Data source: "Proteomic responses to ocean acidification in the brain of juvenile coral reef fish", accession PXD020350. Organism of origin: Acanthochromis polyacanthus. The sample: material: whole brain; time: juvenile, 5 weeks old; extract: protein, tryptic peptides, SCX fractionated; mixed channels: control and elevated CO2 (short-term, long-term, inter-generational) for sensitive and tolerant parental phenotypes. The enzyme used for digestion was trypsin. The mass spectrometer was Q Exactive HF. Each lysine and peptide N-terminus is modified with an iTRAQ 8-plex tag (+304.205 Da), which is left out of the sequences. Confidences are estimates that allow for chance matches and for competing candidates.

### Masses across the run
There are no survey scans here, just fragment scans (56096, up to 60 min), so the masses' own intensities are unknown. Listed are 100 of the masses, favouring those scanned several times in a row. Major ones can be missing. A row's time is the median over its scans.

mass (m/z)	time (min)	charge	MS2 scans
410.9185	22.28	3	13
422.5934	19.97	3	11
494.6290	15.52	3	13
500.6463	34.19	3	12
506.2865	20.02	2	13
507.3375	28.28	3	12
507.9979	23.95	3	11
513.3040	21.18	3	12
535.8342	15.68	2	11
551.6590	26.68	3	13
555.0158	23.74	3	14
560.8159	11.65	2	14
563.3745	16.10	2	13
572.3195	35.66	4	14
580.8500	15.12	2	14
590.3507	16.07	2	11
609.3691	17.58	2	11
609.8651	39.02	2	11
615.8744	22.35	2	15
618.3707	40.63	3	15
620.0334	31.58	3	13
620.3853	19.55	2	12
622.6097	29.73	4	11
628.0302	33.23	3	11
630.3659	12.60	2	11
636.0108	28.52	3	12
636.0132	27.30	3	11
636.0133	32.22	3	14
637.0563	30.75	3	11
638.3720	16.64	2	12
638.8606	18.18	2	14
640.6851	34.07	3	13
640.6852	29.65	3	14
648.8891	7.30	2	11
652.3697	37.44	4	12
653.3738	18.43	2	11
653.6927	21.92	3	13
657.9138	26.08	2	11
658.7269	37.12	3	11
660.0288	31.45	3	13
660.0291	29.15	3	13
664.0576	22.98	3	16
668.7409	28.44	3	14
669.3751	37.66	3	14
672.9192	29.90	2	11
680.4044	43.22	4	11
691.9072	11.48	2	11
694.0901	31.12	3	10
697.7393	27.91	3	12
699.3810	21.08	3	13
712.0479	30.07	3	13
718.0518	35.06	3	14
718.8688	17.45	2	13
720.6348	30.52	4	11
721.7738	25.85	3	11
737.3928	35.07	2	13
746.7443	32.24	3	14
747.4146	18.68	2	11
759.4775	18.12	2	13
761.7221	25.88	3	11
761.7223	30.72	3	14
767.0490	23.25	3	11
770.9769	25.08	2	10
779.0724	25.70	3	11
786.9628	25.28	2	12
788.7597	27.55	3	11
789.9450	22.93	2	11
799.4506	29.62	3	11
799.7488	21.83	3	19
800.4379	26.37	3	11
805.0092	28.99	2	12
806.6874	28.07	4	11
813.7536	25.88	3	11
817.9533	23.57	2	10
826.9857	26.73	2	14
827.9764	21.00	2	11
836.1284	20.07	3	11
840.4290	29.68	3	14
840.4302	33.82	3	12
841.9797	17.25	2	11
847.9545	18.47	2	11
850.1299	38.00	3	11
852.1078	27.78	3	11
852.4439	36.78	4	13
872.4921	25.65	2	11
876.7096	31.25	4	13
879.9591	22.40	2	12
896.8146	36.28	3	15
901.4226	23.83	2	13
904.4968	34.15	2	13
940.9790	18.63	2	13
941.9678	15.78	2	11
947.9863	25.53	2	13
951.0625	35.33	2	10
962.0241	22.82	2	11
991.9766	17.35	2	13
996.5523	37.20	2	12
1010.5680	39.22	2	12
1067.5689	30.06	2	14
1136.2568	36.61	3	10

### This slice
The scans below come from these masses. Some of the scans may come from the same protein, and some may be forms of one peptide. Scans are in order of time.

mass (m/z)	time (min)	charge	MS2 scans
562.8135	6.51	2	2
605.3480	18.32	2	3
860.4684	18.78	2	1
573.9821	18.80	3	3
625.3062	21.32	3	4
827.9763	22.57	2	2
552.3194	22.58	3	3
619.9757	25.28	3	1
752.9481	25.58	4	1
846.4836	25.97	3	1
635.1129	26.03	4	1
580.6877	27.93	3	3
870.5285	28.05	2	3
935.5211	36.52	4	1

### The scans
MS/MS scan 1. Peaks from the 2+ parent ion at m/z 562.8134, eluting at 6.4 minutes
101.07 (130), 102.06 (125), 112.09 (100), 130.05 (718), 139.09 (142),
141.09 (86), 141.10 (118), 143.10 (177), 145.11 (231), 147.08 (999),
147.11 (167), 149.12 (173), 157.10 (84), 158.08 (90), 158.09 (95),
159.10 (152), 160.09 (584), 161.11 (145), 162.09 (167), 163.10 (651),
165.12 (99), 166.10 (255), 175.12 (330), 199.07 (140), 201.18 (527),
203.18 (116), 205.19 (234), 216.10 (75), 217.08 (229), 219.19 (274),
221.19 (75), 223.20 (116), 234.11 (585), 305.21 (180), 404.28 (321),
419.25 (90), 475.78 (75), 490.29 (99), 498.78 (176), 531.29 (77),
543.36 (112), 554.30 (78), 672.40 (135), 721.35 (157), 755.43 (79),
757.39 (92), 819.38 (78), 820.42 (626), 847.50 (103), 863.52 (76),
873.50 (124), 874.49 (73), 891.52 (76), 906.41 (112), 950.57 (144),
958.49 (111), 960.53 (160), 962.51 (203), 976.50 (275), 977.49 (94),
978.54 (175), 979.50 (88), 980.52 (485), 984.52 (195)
Call: VRETTSQ [fairly confident]
From: NAD(P) transhydrogenase, mitochondrial (A0A3Q1H1D4)
Ions assigned: 101.07 (imm Q) | 102.06 (imm E) | 112.09 (imm R-NH3) | 130.05 (y1-NH3) | 147.08 (y1) | 216.10 (y2-H2O) | 217.08 (y2-NH3) | 234.11 (y2) | 404.28 (b1) | 543.36 (b2-NH3) | 554.30 (precursor-NH3²⁺) | 672.40 (b3-NH3) | 721.35 (y6) | 863.52 (a5) | 873.50 (b5-H2O) | 874.49 (b5-NH3) | 891.52 (b5) | 960.53 (b6-H2O) | 978.54 (b6)

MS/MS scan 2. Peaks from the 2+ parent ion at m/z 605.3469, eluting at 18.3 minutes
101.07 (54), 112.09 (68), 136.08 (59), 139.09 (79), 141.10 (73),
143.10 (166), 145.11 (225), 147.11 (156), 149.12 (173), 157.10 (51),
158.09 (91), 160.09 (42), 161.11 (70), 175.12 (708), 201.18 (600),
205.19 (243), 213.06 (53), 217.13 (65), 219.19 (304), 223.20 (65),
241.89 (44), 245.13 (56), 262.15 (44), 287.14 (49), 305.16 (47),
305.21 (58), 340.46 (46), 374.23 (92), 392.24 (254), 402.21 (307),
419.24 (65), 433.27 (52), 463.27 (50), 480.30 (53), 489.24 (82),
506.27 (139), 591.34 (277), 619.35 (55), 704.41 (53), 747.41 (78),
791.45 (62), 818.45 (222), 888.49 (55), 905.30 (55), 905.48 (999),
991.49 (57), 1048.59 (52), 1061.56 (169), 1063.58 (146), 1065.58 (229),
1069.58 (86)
Call: SAQISPFR [confident]
From: NAD(P) transhydrogenase, mitochondrial (A0A3Q1H1D4)
Ions assigned: 101.07 (imm Q) | 112.09 (imm R-NH3) | 158.09 (y1-NH3) | 175.12 (y1) | 245.13 (y4-NH3²⁺) | 305.16 (y2-NH3) | 305.21 (tag ion) | 392.24 (b1) | 402.21 (y3-NH3) | 419.24 (y3) | 463.27 (b2) | 489.24 (y4-NH3) | 506.27 (y4) | 591.34 (b3) | 619.35 (y5) | 747.41 (y6) | 791.45 (b5) | 818.45 (y7)

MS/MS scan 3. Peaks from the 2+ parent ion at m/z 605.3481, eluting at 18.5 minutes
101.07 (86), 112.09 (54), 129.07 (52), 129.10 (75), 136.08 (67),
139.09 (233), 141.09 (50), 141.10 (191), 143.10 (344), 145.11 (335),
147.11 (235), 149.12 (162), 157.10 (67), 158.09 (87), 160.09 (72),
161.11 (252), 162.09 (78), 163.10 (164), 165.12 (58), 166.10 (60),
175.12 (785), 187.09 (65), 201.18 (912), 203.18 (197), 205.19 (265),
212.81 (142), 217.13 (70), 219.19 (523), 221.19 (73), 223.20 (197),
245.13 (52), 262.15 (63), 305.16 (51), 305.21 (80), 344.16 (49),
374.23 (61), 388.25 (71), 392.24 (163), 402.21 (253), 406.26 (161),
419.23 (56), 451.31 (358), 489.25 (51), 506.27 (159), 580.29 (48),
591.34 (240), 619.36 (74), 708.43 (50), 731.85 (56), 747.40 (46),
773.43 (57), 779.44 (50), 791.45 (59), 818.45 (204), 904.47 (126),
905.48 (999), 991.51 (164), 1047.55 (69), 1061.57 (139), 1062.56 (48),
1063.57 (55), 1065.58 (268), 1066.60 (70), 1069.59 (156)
The same precursor as scan 2 and at about the same time. Recurring here: that scan's b3, b5, y1, y3, y4, y5, y6 and y7.
Call: SAQISPFR [confident]
From: NAD(P) transhydrogenase, mitochondrial (A0A3Q1H1D4)
Ions assigned: 101.07 (imm Q) | 112.09 (imm R-NH3) | 158.09 (y1-NH3) | 175.12 (y1) | 245.13 (y4-NH3²⁺) | 305.16 (y2-NH3) | 305.21 (tag ion) | 392.24 (b1) | 402.21 (y3-NH3) | 419.23 (y3) | 489.25 (y4-NH3) | 506.27 (y4) | 591.34 (b3) | 619.36 (y5) | 747.40 (y6) | 773.43 (b5-H2O) | 791.45 (b5) | 818.45 (y7)

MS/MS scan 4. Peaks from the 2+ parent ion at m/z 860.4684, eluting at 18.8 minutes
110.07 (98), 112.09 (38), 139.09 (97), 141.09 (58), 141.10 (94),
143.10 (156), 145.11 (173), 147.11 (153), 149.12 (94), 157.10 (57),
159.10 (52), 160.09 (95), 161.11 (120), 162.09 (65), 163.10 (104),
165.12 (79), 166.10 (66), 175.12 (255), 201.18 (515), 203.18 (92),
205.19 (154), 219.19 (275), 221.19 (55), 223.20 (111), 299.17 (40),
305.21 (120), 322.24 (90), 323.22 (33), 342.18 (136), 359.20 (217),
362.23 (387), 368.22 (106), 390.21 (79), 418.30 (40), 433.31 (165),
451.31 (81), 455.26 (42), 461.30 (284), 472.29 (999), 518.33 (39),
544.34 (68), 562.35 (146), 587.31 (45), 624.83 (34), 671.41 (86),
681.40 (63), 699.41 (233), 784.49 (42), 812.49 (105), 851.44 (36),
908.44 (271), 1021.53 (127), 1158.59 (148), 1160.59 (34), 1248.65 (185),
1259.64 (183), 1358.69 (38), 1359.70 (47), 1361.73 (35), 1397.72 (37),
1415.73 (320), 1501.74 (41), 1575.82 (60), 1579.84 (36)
Call: GVTHIGYTDLPSR [confident]
From: NAD(P) transhydrogenase, mitochondrial (A0A3Q1H1D4)
Ions assigned: 110.07 (imm H) | 112.09 (imm R-NH3) | 175.12 (y1) | 305.21 (tag ion) | 342.18 (y3-NH3) | 359.20 (y3) | 362.23 (b1) | 433.31 (a2) | 455.26 (y4-NH3) | 461.30 (b2) | 472.29 (y4) | 544.34 (b3-H2O) | 562.35 (b3) | 587.31 (y5) | 624.83 (b9²⁺) | 671.41 (a4) | 681.40 (b4-H2O) | 699.41 (b4) | 812.49 (b5) | 908.44 (y8) | 1021.53 (y9) | 1158.59 (y10) | 1248.65 (b9) | 1259.64 (y11) | 1358.69 (y12) | 1359.70 (y12 13C) | 1361.73 (b10)

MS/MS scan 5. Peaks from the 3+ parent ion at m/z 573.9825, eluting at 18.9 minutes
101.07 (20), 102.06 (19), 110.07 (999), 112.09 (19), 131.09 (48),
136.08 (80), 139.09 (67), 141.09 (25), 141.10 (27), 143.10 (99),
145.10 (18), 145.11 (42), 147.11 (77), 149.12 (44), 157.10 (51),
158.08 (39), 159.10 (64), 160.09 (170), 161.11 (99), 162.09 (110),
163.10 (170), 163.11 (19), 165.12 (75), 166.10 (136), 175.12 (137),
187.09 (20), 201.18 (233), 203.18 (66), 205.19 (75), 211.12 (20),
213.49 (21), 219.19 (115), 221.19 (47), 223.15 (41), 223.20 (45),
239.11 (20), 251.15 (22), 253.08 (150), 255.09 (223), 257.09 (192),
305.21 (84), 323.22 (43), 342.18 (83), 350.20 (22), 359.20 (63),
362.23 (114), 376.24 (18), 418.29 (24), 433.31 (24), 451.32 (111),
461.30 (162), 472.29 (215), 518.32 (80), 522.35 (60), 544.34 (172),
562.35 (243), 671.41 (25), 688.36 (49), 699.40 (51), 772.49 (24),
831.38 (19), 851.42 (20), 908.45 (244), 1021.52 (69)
The same neutral mass as scan 4, in a different charge state and at about the same time. Recurring here: scan 4's b2, b3, b4, y1, y3, y4, y8 and y9.
Call: GVTHIGYTDLPSR [confident]
From: NAD(P) transhydrogenase, mitochondrial (A0A3Q1H1D4)
Ions assigned: 110.07 (imm H) | 112.09 (imm R-NH3) | 136.08 (imm Y) | 175.12 (y1) | 211.12 (int. TH-CO) | 223.15 (int. HI-CO) | 239.11 (int. TH) | 251.15 (int. HI) | 305.21 (tag ion) | 342.18 (y3-NH3) | 350.20 (b4²⁺) | 359.20 (y3) | 362.23 (b1) | 433.31 (a2) | 461.30 (b2) | 472.29 (y4) | 544.34 (b3-H2O) | 562.35 (b3) | 671.41 (a4) | 688.36 (y6) | 699.40 (b4) | 851.42 (y7) | 908.45 (y8) | 1021.52 (y9)

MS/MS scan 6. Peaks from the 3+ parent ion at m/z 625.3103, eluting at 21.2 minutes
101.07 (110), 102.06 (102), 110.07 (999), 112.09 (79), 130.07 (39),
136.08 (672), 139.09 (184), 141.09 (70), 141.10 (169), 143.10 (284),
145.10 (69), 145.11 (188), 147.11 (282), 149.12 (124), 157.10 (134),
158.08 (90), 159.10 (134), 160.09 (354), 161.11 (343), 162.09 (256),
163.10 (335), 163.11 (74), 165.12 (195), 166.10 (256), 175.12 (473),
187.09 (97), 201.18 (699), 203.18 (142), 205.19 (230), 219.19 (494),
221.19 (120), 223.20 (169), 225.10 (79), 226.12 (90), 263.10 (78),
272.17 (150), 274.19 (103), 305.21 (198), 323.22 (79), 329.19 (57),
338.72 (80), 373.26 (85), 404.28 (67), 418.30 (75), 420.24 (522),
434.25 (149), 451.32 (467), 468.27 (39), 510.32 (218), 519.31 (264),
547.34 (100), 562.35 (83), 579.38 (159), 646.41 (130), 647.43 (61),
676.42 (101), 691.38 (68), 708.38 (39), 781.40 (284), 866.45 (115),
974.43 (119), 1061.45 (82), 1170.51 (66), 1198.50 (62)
Call: DVFDYGTM[Oxidation]DHVVR [fairly confident]
From: NAD(P) transhydrogenase, mitochondrial (A0A3Q1H1D4)
Ions assigned: 110.07 (imm H) | 112.09 (imm R-NH3) | 136.08 (imm Y) | 175.12 (y1) | 274.19 (y2) | 305.21 (tag ion) | 373.26 (y3) | 420.24 (b1) | 510.32 (y4) | 519.31 (b2) | 708.38 (y6-CH4SO) | 781.40 (b4) | 866.45 (y8-CH4SO)

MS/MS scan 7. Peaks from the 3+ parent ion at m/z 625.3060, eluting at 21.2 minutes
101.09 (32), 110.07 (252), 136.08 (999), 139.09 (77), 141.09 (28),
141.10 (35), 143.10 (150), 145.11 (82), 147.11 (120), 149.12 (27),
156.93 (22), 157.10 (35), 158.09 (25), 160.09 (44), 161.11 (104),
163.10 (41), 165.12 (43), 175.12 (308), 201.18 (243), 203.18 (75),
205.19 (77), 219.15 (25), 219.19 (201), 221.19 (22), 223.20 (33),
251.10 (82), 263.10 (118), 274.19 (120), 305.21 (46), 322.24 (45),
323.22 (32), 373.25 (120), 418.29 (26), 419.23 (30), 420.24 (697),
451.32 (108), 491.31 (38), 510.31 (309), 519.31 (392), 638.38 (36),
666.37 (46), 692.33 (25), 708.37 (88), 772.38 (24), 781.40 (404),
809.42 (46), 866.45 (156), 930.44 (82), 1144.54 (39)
Same precursor as scan 6 and at about the same time. Recurring here: scan 6's b1, b2, b4, y1, y2, y3 and y4.
Call: DVFDYGTM[Oxidation]DHVVR [confident]
From: NAD(P) transhydrogenase, mitochondrial (A0A3Q1H1D4)
Ions assigned: 110.07 (imm H) | 136.08 (imm Y) | 158.09 (y1-NH3) | 175.12 (y1) | 263.10 (int. FD) | 274.19 (y2) | 305.21 (tag ion) | 373.25 (y3) | 420.24 (b1) | 491.31 (a2) | 510.31 (y4) | 519.31 (b2) | 638.38 (a3) | 666.37 (b3) | 708.37 (y6-CH4SO) | 772.38 (y6) | 781.40 (b4) | 809.42 (y7-CH4SO) | 930.44 (y8) | 1144.54 (y10-CH4SO)

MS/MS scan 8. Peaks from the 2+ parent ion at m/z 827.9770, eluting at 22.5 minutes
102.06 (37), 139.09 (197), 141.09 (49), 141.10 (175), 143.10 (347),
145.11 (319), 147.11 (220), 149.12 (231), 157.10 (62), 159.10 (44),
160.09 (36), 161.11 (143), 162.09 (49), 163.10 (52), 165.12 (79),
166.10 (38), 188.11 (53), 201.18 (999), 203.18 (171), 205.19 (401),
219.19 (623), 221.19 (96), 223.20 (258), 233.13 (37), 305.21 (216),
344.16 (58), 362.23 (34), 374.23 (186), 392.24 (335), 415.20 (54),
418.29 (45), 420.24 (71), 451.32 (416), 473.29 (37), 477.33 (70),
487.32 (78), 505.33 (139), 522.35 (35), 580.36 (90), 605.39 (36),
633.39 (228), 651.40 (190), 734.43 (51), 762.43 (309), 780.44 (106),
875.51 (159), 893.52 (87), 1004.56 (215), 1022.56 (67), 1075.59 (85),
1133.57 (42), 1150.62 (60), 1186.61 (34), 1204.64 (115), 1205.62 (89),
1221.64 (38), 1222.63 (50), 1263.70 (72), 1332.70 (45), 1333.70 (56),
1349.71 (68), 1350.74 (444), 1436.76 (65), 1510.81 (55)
Call: SLQELEAEK [confident]
From: NAD(P) transhydrogenase, mitochondrial (A0A3Q1H1D4)
Ions assigned: 102.06 (imm E) | 305.21 (tag ion) | 392.24 (b1) | 451.32 (y1) | 477.33 (a2) | 487.32 (b2-H2O) | 505.33 (b2) | 580.36 (y2) | 605.39 (a3) | 633.39 (b3) | 651.40 (y3) | 734.43 (a4) | 762.43 (b4) | 780.44 (y4) | 875.51 (b5) | 893.52 (y5) | 1004.56 (b6) | 1022.56 (y6) | 1075.59 (b7) | 1150.62 (y7) | 1186.61 (b8-H2O) | 1204.64 (b8) | 1263.70 (y8)

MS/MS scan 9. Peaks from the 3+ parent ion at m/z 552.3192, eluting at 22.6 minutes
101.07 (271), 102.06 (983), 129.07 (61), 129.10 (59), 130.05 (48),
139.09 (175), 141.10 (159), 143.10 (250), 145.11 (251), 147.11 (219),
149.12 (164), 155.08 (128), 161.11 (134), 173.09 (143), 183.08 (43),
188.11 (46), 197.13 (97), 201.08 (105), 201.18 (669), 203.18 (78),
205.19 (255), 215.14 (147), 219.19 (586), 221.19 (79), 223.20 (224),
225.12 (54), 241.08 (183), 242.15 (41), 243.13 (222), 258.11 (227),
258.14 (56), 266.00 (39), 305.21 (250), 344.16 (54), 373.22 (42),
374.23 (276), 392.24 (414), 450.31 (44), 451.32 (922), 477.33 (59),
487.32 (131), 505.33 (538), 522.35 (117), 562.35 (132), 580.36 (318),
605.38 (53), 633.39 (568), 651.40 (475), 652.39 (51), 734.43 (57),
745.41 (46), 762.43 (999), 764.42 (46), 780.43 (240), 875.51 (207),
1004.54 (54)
The same neutral mass as scan 8, in a different charge state and at about the same time. The peaks in common include that scan's b3, b4, b5, b6, y1, y2, y3 and y4.
Call: SLQELEAEK [confident]
From: NAD(P) transhydrogenase, mitochondrial (A0A3Q1H1D4)
Ions assigned: 101.07 (imm Q) | 102.06 (imm E) | 173.09 (int. EA-CO) | 183.08 (int. EA-H2O) | 201.08 (int. EA) | 215.14 (int. EL-CO) | 225.12 (int. EL-H2O) | 242.15 (int. LQ) | 243.13 (int. EL) | 258.11 (int. QE) | 305.21 (tag ion) | 392.24 (b1) | 451.32 (y1) | 477.33 (a2) | 487.32 (b2-H2O) | 505.33 (b2) | 562.35 (y2-H2O) | 580.36 (y2) | 605.38 (a3) | 633.39 (b3) | 651.40 (y3) | 734.43 (a4) | 745.41 (b4-NH3) | 762.43 (b4) | 780.43 (y4) | 875.51 (b5) | 1004.54 (b6)

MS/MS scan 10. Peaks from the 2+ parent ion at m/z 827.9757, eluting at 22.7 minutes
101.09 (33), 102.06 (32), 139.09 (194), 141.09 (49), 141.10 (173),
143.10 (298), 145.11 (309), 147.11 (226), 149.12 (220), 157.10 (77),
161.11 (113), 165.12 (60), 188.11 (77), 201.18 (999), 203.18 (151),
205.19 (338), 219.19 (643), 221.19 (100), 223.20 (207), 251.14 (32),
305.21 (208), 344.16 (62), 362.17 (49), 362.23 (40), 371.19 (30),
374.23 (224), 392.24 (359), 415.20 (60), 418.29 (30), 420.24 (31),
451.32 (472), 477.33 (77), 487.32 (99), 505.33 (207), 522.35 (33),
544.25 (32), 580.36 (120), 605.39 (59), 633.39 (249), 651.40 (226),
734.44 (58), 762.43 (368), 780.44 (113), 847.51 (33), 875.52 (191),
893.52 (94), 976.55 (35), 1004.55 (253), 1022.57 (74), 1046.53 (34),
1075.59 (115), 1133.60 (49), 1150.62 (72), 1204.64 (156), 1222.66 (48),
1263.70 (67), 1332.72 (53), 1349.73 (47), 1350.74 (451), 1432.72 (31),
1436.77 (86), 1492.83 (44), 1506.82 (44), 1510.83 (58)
Same neutral mass as scan 9, in a different charge state and at about the same time. Recurring here: that scan's b3, b4, b5, b6, y1, y2, y3 and y4.
Call: SLQELEAEK [confident]
From: NAD(P) transhydrogenase, mitochondrial (A0A3Q1H1D4)
Ions assigned: 102.06 (imm E) | 305.21 (tag ion) | 371.19 (int. LQE) | 392.24 (b1) | 451.32 (y1) | 477.33 (a2) | 487.32 (b2-H2O) | 505.33 (b2) | 580.36 (y2) | 605.39 (a3) | 633.39 (b3) | 651.40 (y3) | 734.44 (a4) | 762.43 (b4) | 780.44 (y4) | 847.51 (a5) | 875.52 (b5) | 893.52 (y5) | 976.55 (a6) | 1004.55 (b6) | 1022.57 (y6) | 1075.59 (b7) | 1133.60 (y7-NH3) | 1150.62 (y7) | 1204.64 (b8) | 1263.70 (y8)

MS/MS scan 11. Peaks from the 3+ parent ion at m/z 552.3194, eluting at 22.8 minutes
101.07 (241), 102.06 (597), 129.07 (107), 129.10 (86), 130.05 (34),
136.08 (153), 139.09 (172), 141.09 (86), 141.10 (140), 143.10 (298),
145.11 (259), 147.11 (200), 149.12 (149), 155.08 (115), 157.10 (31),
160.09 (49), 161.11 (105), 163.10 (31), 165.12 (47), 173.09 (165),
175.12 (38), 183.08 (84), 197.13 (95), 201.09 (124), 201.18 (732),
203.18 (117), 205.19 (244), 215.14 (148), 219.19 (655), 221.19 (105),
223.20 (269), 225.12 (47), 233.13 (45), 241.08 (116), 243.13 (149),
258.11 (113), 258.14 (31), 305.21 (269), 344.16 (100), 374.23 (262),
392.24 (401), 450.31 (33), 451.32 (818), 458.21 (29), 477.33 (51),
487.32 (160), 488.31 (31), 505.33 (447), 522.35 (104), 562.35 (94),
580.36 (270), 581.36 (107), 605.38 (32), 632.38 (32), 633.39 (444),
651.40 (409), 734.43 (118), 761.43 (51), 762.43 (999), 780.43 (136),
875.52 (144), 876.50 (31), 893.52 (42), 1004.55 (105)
The same neutral mass as scan 10, at another charge and at about the same time. The peaks in common include that scan's b4, b5, b6, y1, y2, y3, y4 and y5.
Call: SLQELEAEK [confident]
From: NAD(P) transhydrogenase, mitochondrial (A0A3Q1H1D4)
Ions assigned: 101.07 (imm Q) | 102.06 (imm E) | 305.21 (tag ion) | 392.24 (b1) | 451.32 (y1) | 477.33 (a2) | 487.32 (b2-H2O) | 505.33 (b2) | 562.35 (y2-H2O) | 580.36 (y2) | 633.39 (b3) | 651.40 (y3) | 734.43 (a4) | 762.43 (b4) | 780.43 (y4) | 875.52 (b5) | 876.50 (y5-NH3) | 893.52 (y5) | 1004.55 (b6)

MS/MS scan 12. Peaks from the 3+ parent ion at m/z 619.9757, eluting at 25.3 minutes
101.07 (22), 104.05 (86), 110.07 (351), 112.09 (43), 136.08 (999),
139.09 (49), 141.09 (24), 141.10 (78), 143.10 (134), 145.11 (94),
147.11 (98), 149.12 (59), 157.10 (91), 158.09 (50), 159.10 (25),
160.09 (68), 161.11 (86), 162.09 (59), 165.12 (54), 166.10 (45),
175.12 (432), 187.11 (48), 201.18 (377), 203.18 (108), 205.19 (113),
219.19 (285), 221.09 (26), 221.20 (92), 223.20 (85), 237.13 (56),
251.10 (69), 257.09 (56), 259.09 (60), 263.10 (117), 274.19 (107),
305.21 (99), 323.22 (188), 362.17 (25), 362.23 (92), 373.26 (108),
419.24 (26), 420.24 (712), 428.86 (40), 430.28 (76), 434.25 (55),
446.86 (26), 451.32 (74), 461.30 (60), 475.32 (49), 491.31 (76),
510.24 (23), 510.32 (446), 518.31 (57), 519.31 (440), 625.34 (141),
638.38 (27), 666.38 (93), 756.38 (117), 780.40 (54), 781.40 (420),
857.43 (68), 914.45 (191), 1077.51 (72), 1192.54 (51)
Relative to scan 7, the neutral mass is about 15.99 Da lighter. Recurring here: that scan's b1, b2, b3, b4, y1, y2, y3 and y4. Moved by the same mass: scan 7's y6 to 756.38, y8 to 914.45.
Call: DVFDYGTMDHVVR [confident]
From: NAD(P) transhydrogenase, mitochondrial (A0A3Q1H1D4)
Ions assigned: 104.05 (imm M) | 110.07 (imm H) | 112.09 (imm R-NH3) | 136.08 (imm Y) | 158.09 (y1-NH3) | 175.12 (y1) | 221.09 (int. YG) | 237.13 (int. HV) | 263.10 (int. FD) | 274.19 (y2) | 305.21 (tag ion) | 362.17 (int. VFD) | 373.26 (y3) | 420.24 (b1) | 491.31 (a2) | 510.32 (y4) | 519.31 (b2) | 625.34 (y5) | 638.38 (a3) | 666.38 (b3) | 756.38 (y6) | 781.40 (b4) | 857.43 (y7) | 914.45 (y8) | 1077.51 (y9) | 1192.54 (y10)

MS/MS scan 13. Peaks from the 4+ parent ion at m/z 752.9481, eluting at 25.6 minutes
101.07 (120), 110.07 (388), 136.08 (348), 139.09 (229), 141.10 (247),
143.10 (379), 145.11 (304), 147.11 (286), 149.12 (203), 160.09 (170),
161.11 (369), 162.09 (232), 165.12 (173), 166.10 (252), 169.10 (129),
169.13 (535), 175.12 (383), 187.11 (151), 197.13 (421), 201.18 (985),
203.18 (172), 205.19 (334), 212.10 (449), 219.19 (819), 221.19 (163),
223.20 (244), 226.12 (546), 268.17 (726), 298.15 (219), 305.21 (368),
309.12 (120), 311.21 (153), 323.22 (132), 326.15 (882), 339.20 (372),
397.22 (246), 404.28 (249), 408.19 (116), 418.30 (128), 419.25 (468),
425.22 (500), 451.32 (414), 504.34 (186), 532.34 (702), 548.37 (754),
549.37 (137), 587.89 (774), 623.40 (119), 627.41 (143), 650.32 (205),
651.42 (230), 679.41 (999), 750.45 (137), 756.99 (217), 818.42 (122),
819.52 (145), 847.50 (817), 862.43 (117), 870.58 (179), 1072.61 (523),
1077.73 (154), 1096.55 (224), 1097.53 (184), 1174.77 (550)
Call: NLFPAPQPNNVPVAAPPKPK [confident]
From: NAD(P) transhydrogenase, mitochondrial (A0A3Q1H1D4)
Ions assigned: 101.07 (imm Q) | 268.17 (int. PVA) | 305.21 (tag ion) | 326.15 (int. PNN) | 339.20 (int. PVAA) | 419.25 (b1) | 425.22 (int. PNNV) | 451.32 (y1) | 504.34 (a2) | 532.34 (b2) | 548.37 (y2) | 587.89 (y5²⁺) | 623.40 (y6²⁺) | 627.41 (int. PPK) | 650.32 (int. PQPNNV) | 679.41 (b3) | 756.99 (y9²⁺) | 847.50 (b5) | 1072.61 (b7) | 1077.73 (y4) | 1174.77 (y5)

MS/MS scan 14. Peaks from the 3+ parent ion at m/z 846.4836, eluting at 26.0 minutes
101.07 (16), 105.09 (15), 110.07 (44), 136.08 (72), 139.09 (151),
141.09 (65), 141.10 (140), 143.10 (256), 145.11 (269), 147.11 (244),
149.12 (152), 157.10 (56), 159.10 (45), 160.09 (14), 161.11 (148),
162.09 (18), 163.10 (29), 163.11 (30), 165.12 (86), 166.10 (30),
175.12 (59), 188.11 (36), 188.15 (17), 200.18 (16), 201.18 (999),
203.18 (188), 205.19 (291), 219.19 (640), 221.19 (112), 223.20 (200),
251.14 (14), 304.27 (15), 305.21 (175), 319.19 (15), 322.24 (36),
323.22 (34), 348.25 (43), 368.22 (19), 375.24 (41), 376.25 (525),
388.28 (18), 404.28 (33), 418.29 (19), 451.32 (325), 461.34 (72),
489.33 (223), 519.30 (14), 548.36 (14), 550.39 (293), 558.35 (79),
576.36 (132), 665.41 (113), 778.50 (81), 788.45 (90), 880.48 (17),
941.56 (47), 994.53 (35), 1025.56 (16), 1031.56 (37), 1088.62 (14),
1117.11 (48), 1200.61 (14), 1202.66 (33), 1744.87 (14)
Call: AISPDKDNFYLDVK [confident]
From: NAD(P) transhydrogenase, mitochondrial (A0A3Q1H1D4)
Ions assigned: 136.08 (imm Y) | 305.21 (tag ion) | 348.25 (a1) | 376.25 (b1) | 451.32 (y1) | 461.34 (a2) | 489.33 (b2) | 548.36 (a3) | 550.39 (y2) | 558.35 (b3-H2O) | 576.36 (b3) | 665.41 (y3) | 778.50 (y4) | 788.45 (b5) | 880.48 (b10²⁺) | 941.56 (y5) | 994.53 (b12²⁺) | 1088.62 (y6) | 1202.66 (y7)

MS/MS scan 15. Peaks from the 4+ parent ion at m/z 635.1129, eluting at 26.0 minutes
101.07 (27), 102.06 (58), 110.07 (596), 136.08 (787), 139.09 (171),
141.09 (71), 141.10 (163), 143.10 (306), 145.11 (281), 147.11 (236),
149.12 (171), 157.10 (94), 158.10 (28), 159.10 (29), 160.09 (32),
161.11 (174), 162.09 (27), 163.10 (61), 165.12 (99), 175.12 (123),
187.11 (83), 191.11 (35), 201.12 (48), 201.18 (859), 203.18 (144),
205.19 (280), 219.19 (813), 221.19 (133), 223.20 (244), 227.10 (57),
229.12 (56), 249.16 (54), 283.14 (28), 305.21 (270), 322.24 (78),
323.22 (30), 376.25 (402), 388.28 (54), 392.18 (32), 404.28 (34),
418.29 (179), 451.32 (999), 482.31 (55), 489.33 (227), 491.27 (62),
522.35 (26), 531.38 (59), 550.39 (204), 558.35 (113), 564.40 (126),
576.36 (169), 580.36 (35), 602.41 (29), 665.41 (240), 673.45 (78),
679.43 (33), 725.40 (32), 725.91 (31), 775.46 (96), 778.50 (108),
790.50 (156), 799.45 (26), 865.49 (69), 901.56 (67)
Same neutral mass as scan 14, in a different charge state and at about the same time. The peaks in common include that scan's b1, b2, b3, y1, y2, y3 and y4.
Call: AISPDKDNFYLDVK [confident]
From: NAD(P) transhydrogenase, mitochondrial (A0A3Q1H1D4)
Ions assigned: 136.08 (imm Y) | 305.21 (tag ion) | 376.25 (b1) | 451.32 (y1) | 489.33 (b2) | 550.39 (y2) | 558.35 (b3-H2O) | 576.36 (b3) | 665.41 (y3) | 725.40 (b8²⁺) | 778.50 (y4)

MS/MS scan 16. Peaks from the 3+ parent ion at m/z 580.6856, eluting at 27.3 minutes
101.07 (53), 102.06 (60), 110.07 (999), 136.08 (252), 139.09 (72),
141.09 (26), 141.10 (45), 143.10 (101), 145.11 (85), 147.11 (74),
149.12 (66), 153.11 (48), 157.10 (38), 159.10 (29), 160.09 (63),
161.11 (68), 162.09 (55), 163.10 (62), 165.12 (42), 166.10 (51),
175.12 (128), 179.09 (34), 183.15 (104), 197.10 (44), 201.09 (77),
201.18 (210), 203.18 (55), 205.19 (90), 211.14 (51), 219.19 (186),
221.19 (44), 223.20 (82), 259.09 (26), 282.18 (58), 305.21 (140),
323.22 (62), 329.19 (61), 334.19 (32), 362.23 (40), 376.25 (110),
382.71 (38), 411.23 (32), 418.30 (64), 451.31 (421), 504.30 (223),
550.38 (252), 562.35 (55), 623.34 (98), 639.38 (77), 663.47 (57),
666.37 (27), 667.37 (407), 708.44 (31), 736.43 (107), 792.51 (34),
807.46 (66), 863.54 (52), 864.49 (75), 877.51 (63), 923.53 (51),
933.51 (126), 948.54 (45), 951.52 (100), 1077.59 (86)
Call: AQYPIAELVK [confident]
From: NAD(P) transhydrogenase, mitochondrial (A0A3Q1H1D4)
Ions assigned: 101.07 (imm Q) | 102.06 (imm E) | 136.08 (imm Y) | 282.18 (int. PIA) | 305.21 (tag ion) | 376.25 (b1) | 451.31 (y1) | 504.30 (b2) | 550.38 (y2) | 639.38 (a3) | 663.47 (y3) | 667.37 (b3) | 792.51 (y4) | 863.54 (y5) | 877.51 (b5) | 948.54 (b6) | 1077.59 (b7)

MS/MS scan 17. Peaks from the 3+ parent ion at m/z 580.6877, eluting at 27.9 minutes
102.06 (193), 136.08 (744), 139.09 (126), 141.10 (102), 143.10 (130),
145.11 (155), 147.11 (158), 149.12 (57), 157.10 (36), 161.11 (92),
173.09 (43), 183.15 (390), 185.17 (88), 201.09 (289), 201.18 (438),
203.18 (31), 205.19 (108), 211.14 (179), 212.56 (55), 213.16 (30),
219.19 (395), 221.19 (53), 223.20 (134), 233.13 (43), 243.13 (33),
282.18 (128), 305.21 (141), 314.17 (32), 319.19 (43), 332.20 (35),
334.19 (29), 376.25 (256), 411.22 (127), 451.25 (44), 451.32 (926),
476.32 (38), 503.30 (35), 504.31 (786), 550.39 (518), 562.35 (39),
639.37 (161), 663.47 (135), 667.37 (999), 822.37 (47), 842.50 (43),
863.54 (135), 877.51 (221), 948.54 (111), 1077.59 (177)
The same precursor as scan 16. Recurring here: that scan's b3, b5, b6, b7, y1, y2, y3 and y5.
Call: AQYPIAELVK [confident]
From: NAD(P) transhydrogenase, mitochondrial (A0A3Q1H1D4)
Ions assigned: 102.06 (imm E) | 136.08 (imm Y) | 173.09 (int. AE-CO) | 183.15 (int. PI-CO) | 185.17 (int. LV-CO) | 201.09 (int. AE) | 211.14 (int. PI) | 213.16 (int. LV) | 243.13 (int. EL) | 282.18 (int. PIA) | 305.21 (tag ion) | 314.17 (int. IAE) | 376.25 (b1) | 411.22 (int. PIAE) | 451.32 (y1) | 476.32 (a2) | 504.31 (b2) | 550.39 (y2) | 639.37 (a3) | 663.47 (y3) | 667.37 (b3) | 863.54 (y5) | 877.51 (b5) | 948.54 (b6) | 1077.59 (b7)

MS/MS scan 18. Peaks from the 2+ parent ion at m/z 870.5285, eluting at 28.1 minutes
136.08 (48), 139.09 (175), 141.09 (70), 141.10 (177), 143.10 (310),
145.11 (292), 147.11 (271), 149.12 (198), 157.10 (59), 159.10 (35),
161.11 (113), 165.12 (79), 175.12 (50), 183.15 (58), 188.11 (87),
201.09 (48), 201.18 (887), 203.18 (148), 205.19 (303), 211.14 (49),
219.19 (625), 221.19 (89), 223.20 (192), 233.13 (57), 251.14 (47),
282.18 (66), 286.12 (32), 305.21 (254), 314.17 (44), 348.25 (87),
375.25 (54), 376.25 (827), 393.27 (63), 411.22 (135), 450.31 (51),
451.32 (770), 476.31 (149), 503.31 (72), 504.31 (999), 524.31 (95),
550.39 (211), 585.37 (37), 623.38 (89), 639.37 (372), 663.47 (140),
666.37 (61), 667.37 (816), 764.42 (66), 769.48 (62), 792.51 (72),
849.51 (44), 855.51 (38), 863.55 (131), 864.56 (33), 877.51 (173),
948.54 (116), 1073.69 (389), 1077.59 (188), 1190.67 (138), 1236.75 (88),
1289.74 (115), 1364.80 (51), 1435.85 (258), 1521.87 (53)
The same neutral mass as scan 17, at another charge and at about the same time. Shared peaks include scan 17's b3, b5, b6, b7, y1, y2, y3 and y5.
Call: AQYPIAELVK [confident]
From: NAD(P) transhydrogenase, mitochondrial (A0A3Q1H1D4)
Ions assigned: 136.08 (imm Y) | 183.15 (int. PI-CO) | 201.09 (int. AE) | 211.14 (int. PI) | 282.18 (int. PIA) | 305.21 (tag ion) | 314.17 (int. IAE) | 348.25 (a1) | 376.25 (b1) | 411.22 (int. PIAE) | 451.32 (y1) | 476.31 (a2) | 504.31 (b2) | 524.31 (int. PIAEL) | 550.39 (y2) | 623.38 (int. PIAELV) | 639.37 (a3) | 663.47 (y3) | 667.37 (b3) | 764.42 (b4) | 792.51 (y4) | 849.51 (a5) | 863.55 (y5) | 877.51 (b5) | 948.54 (b6) | 1073.69 (y7) | 1077.59 (b7) | 1190.67 (b8) | 1236.75 (y8) | 1289.74 (b9) | 1364.80 (y9)

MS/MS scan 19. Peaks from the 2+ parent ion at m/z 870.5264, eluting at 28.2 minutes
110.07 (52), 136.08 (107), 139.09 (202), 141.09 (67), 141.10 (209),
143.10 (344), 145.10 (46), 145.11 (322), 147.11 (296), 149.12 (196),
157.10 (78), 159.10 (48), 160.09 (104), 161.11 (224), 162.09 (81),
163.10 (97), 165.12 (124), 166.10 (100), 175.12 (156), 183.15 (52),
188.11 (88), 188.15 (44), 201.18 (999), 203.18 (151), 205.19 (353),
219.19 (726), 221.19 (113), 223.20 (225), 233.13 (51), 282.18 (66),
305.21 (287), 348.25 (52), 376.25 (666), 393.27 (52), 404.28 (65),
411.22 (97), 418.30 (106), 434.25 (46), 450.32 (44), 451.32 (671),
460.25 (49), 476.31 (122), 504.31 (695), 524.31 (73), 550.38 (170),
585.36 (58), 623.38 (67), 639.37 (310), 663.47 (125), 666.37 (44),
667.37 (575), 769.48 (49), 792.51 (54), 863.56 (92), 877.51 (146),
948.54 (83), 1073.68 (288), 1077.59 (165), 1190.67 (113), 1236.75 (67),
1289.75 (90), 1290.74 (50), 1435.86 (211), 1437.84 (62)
The same neutral mass as scan 17, in a different charge state and at about the same time. Recurring here: that scan's b3, b5, b6, b7, y1, y2, y3 and y5.
Call: AQYPIAELVK [confident]
From: NAD(P) transhydrogenase, mitochondrial (A0A3Q1H1D4)
Ions assigned: 136.08 (imm Y) | 282.18 (int. PIA) | 305.21 (tag ion) | 348.25 (a1) | 376.25 (b1) | 411.22 (int. PIAE) | 451.32 (y1) | 476.31 (a2) | 504.31 (b2) | 524.31 (int. PIAEL) | 550.38 (y2) | 623.38 (int. PIAELV) | 639.37 (a3) | 663.47 (y3) | 667.37 (b3) | 792.51 (y4) | 863.56 (y5) | 877.51 (b5) | 948.54 (b6) | 1073.68 (y7) | 1077.59 (b7) | 1190.67 (b8) | 1236.75 (y8) | 1289.75 (b9)

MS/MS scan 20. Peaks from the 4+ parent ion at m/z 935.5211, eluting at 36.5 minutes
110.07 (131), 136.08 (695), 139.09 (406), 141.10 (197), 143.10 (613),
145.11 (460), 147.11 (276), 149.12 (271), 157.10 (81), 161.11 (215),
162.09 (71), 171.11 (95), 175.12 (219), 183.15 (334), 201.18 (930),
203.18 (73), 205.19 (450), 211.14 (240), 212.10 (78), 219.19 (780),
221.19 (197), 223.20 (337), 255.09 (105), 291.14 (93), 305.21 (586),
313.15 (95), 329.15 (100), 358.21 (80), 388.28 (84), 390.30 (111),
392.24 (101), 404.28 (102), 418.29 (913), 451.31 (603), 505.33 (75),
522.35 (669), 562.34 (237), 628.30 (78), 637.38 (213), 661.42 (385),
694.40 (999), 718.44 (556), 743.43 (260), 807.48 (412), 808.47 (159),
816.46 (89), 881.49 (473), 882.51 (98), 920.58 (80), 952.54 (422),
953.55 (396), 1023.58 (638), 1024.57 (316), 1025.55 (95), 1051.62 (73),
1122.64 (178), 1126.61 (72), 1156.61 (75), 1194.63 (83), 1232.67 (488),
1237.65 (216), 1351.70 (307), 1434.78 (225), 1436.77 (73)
Call: SLGVGYAAVDNPIFYKPNTAMLLGDAK as its M+1 isotope [fairly confident]
From: NAD(P) transhydrogenase, mitochondrial (A0A3Q1H1D4)
Ions assigned: 136.08 (imm Y) | 157.10 (int. GV) | 171.11 (int. LG) | 183.15 (int. PI-CO) | 211.14 (int. PI) | 212.10 (int. NP) | 305.21 (tag ion) | 313.15 (int. PNT) | 358.21 (int. PIF) | 392.24 (b1) | 451.31 (y1) | 505.33 (b2) | 522.35 (y2) | 562.34 (b3) | 637.38 (y3) | 661.42 (b4) | 694.40 (y4) | 718.44 (b5) | 807.48 (y5) | 881.49 (b6) | 920.58 (y6) | 952.54 (b7) | 1023.58 (b8) | 1051.62 (y7) | 1122.64 (b9) | 1237.65 (b10) | 1351.70 (b11) | 1434.78 (y11)

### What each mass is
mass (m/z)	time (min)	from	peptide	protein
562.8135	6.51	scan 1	VRETTSQ	NAD(P) transhydrogenase, mitochondrial (A0A3Q1H1D4)
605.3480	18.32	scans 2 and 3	SAQISPFR	NAD(P) transhydrogenase, mitochondrial (A0A3Q1H1D4)
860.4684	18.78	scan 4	GVTHIGYTDLPSR	NAD(P) transhydrogenase, mitochondrial (A0A3Q1H1D4)
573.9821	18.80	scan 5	GVTHIGYTDLPSR	NAD(P) transhydrogenase, mitochondrial (A0A3Q1H1D4)
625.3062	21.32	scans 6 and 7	DVFDYGTM[Oxidation]DHVVR	NAD(P) transhydrogenase, mitochondrial (A0A3Q1H1D4)
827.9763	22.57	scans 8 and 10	SLQELEAEK	NAD(P) transhydrogenase, mitochondrial (A0A3Q1H1D4)
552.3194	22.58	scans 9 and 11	SLQELEAEK	NAD(P) transhydrogenase, mitochondrial (A0A3Q1H1D4)
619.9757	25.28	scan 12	DVFDYGTMDHVVR	NAD(P) transhydrogenase, mitochondrial (A0A3Q1H1D4)
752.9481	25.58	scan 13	NLFPAPQPNNVPVAAPPKPK	NAD(P) transhydrogenase, mitochondrial (A0A3Q1H1D4)
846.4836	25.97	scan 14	AISPDKDNFYLDVK	NAD(P) transhydrogenase, mitochondrial (A0A3Q1H1D4)
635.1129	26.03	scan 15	AISPDKDNFYLDVK	NAD(P) transhydrogenase, mitochondrial (A0A3Q1H1D4)
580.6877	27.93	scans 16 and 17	AQYPIAELVK	NAD(P) transhydrogenase, mitochondrial (A0A3Q1H1D4)
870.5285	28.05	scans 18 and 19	AQYPIAELVK	NAD(P) transhydrogenase, mitochondrial (A0A3Q1H1D4)
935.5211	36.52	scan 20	SLGVGYAAVDNPIFYKPNTAMLLGDAK as its M+1 isotope	NAD(P) transhydrogenase, mitochondrial (A0A3Q1H1D4)

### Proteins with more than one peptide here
- Scans 1, 2, 3, 4, 5, 6, 7, 8, 9, 10, 11, 12, 13, 14, 15, 16, 17, 18, 19 and 20: 9 peptides of NAD(P) transhydrogenase, mitochondrial (A0A3Q1H1D4). These scans cover residues 368-380, 399-425, 435-471, 941-950, 1045-1071 and 1081-1087 of its 1087 residues.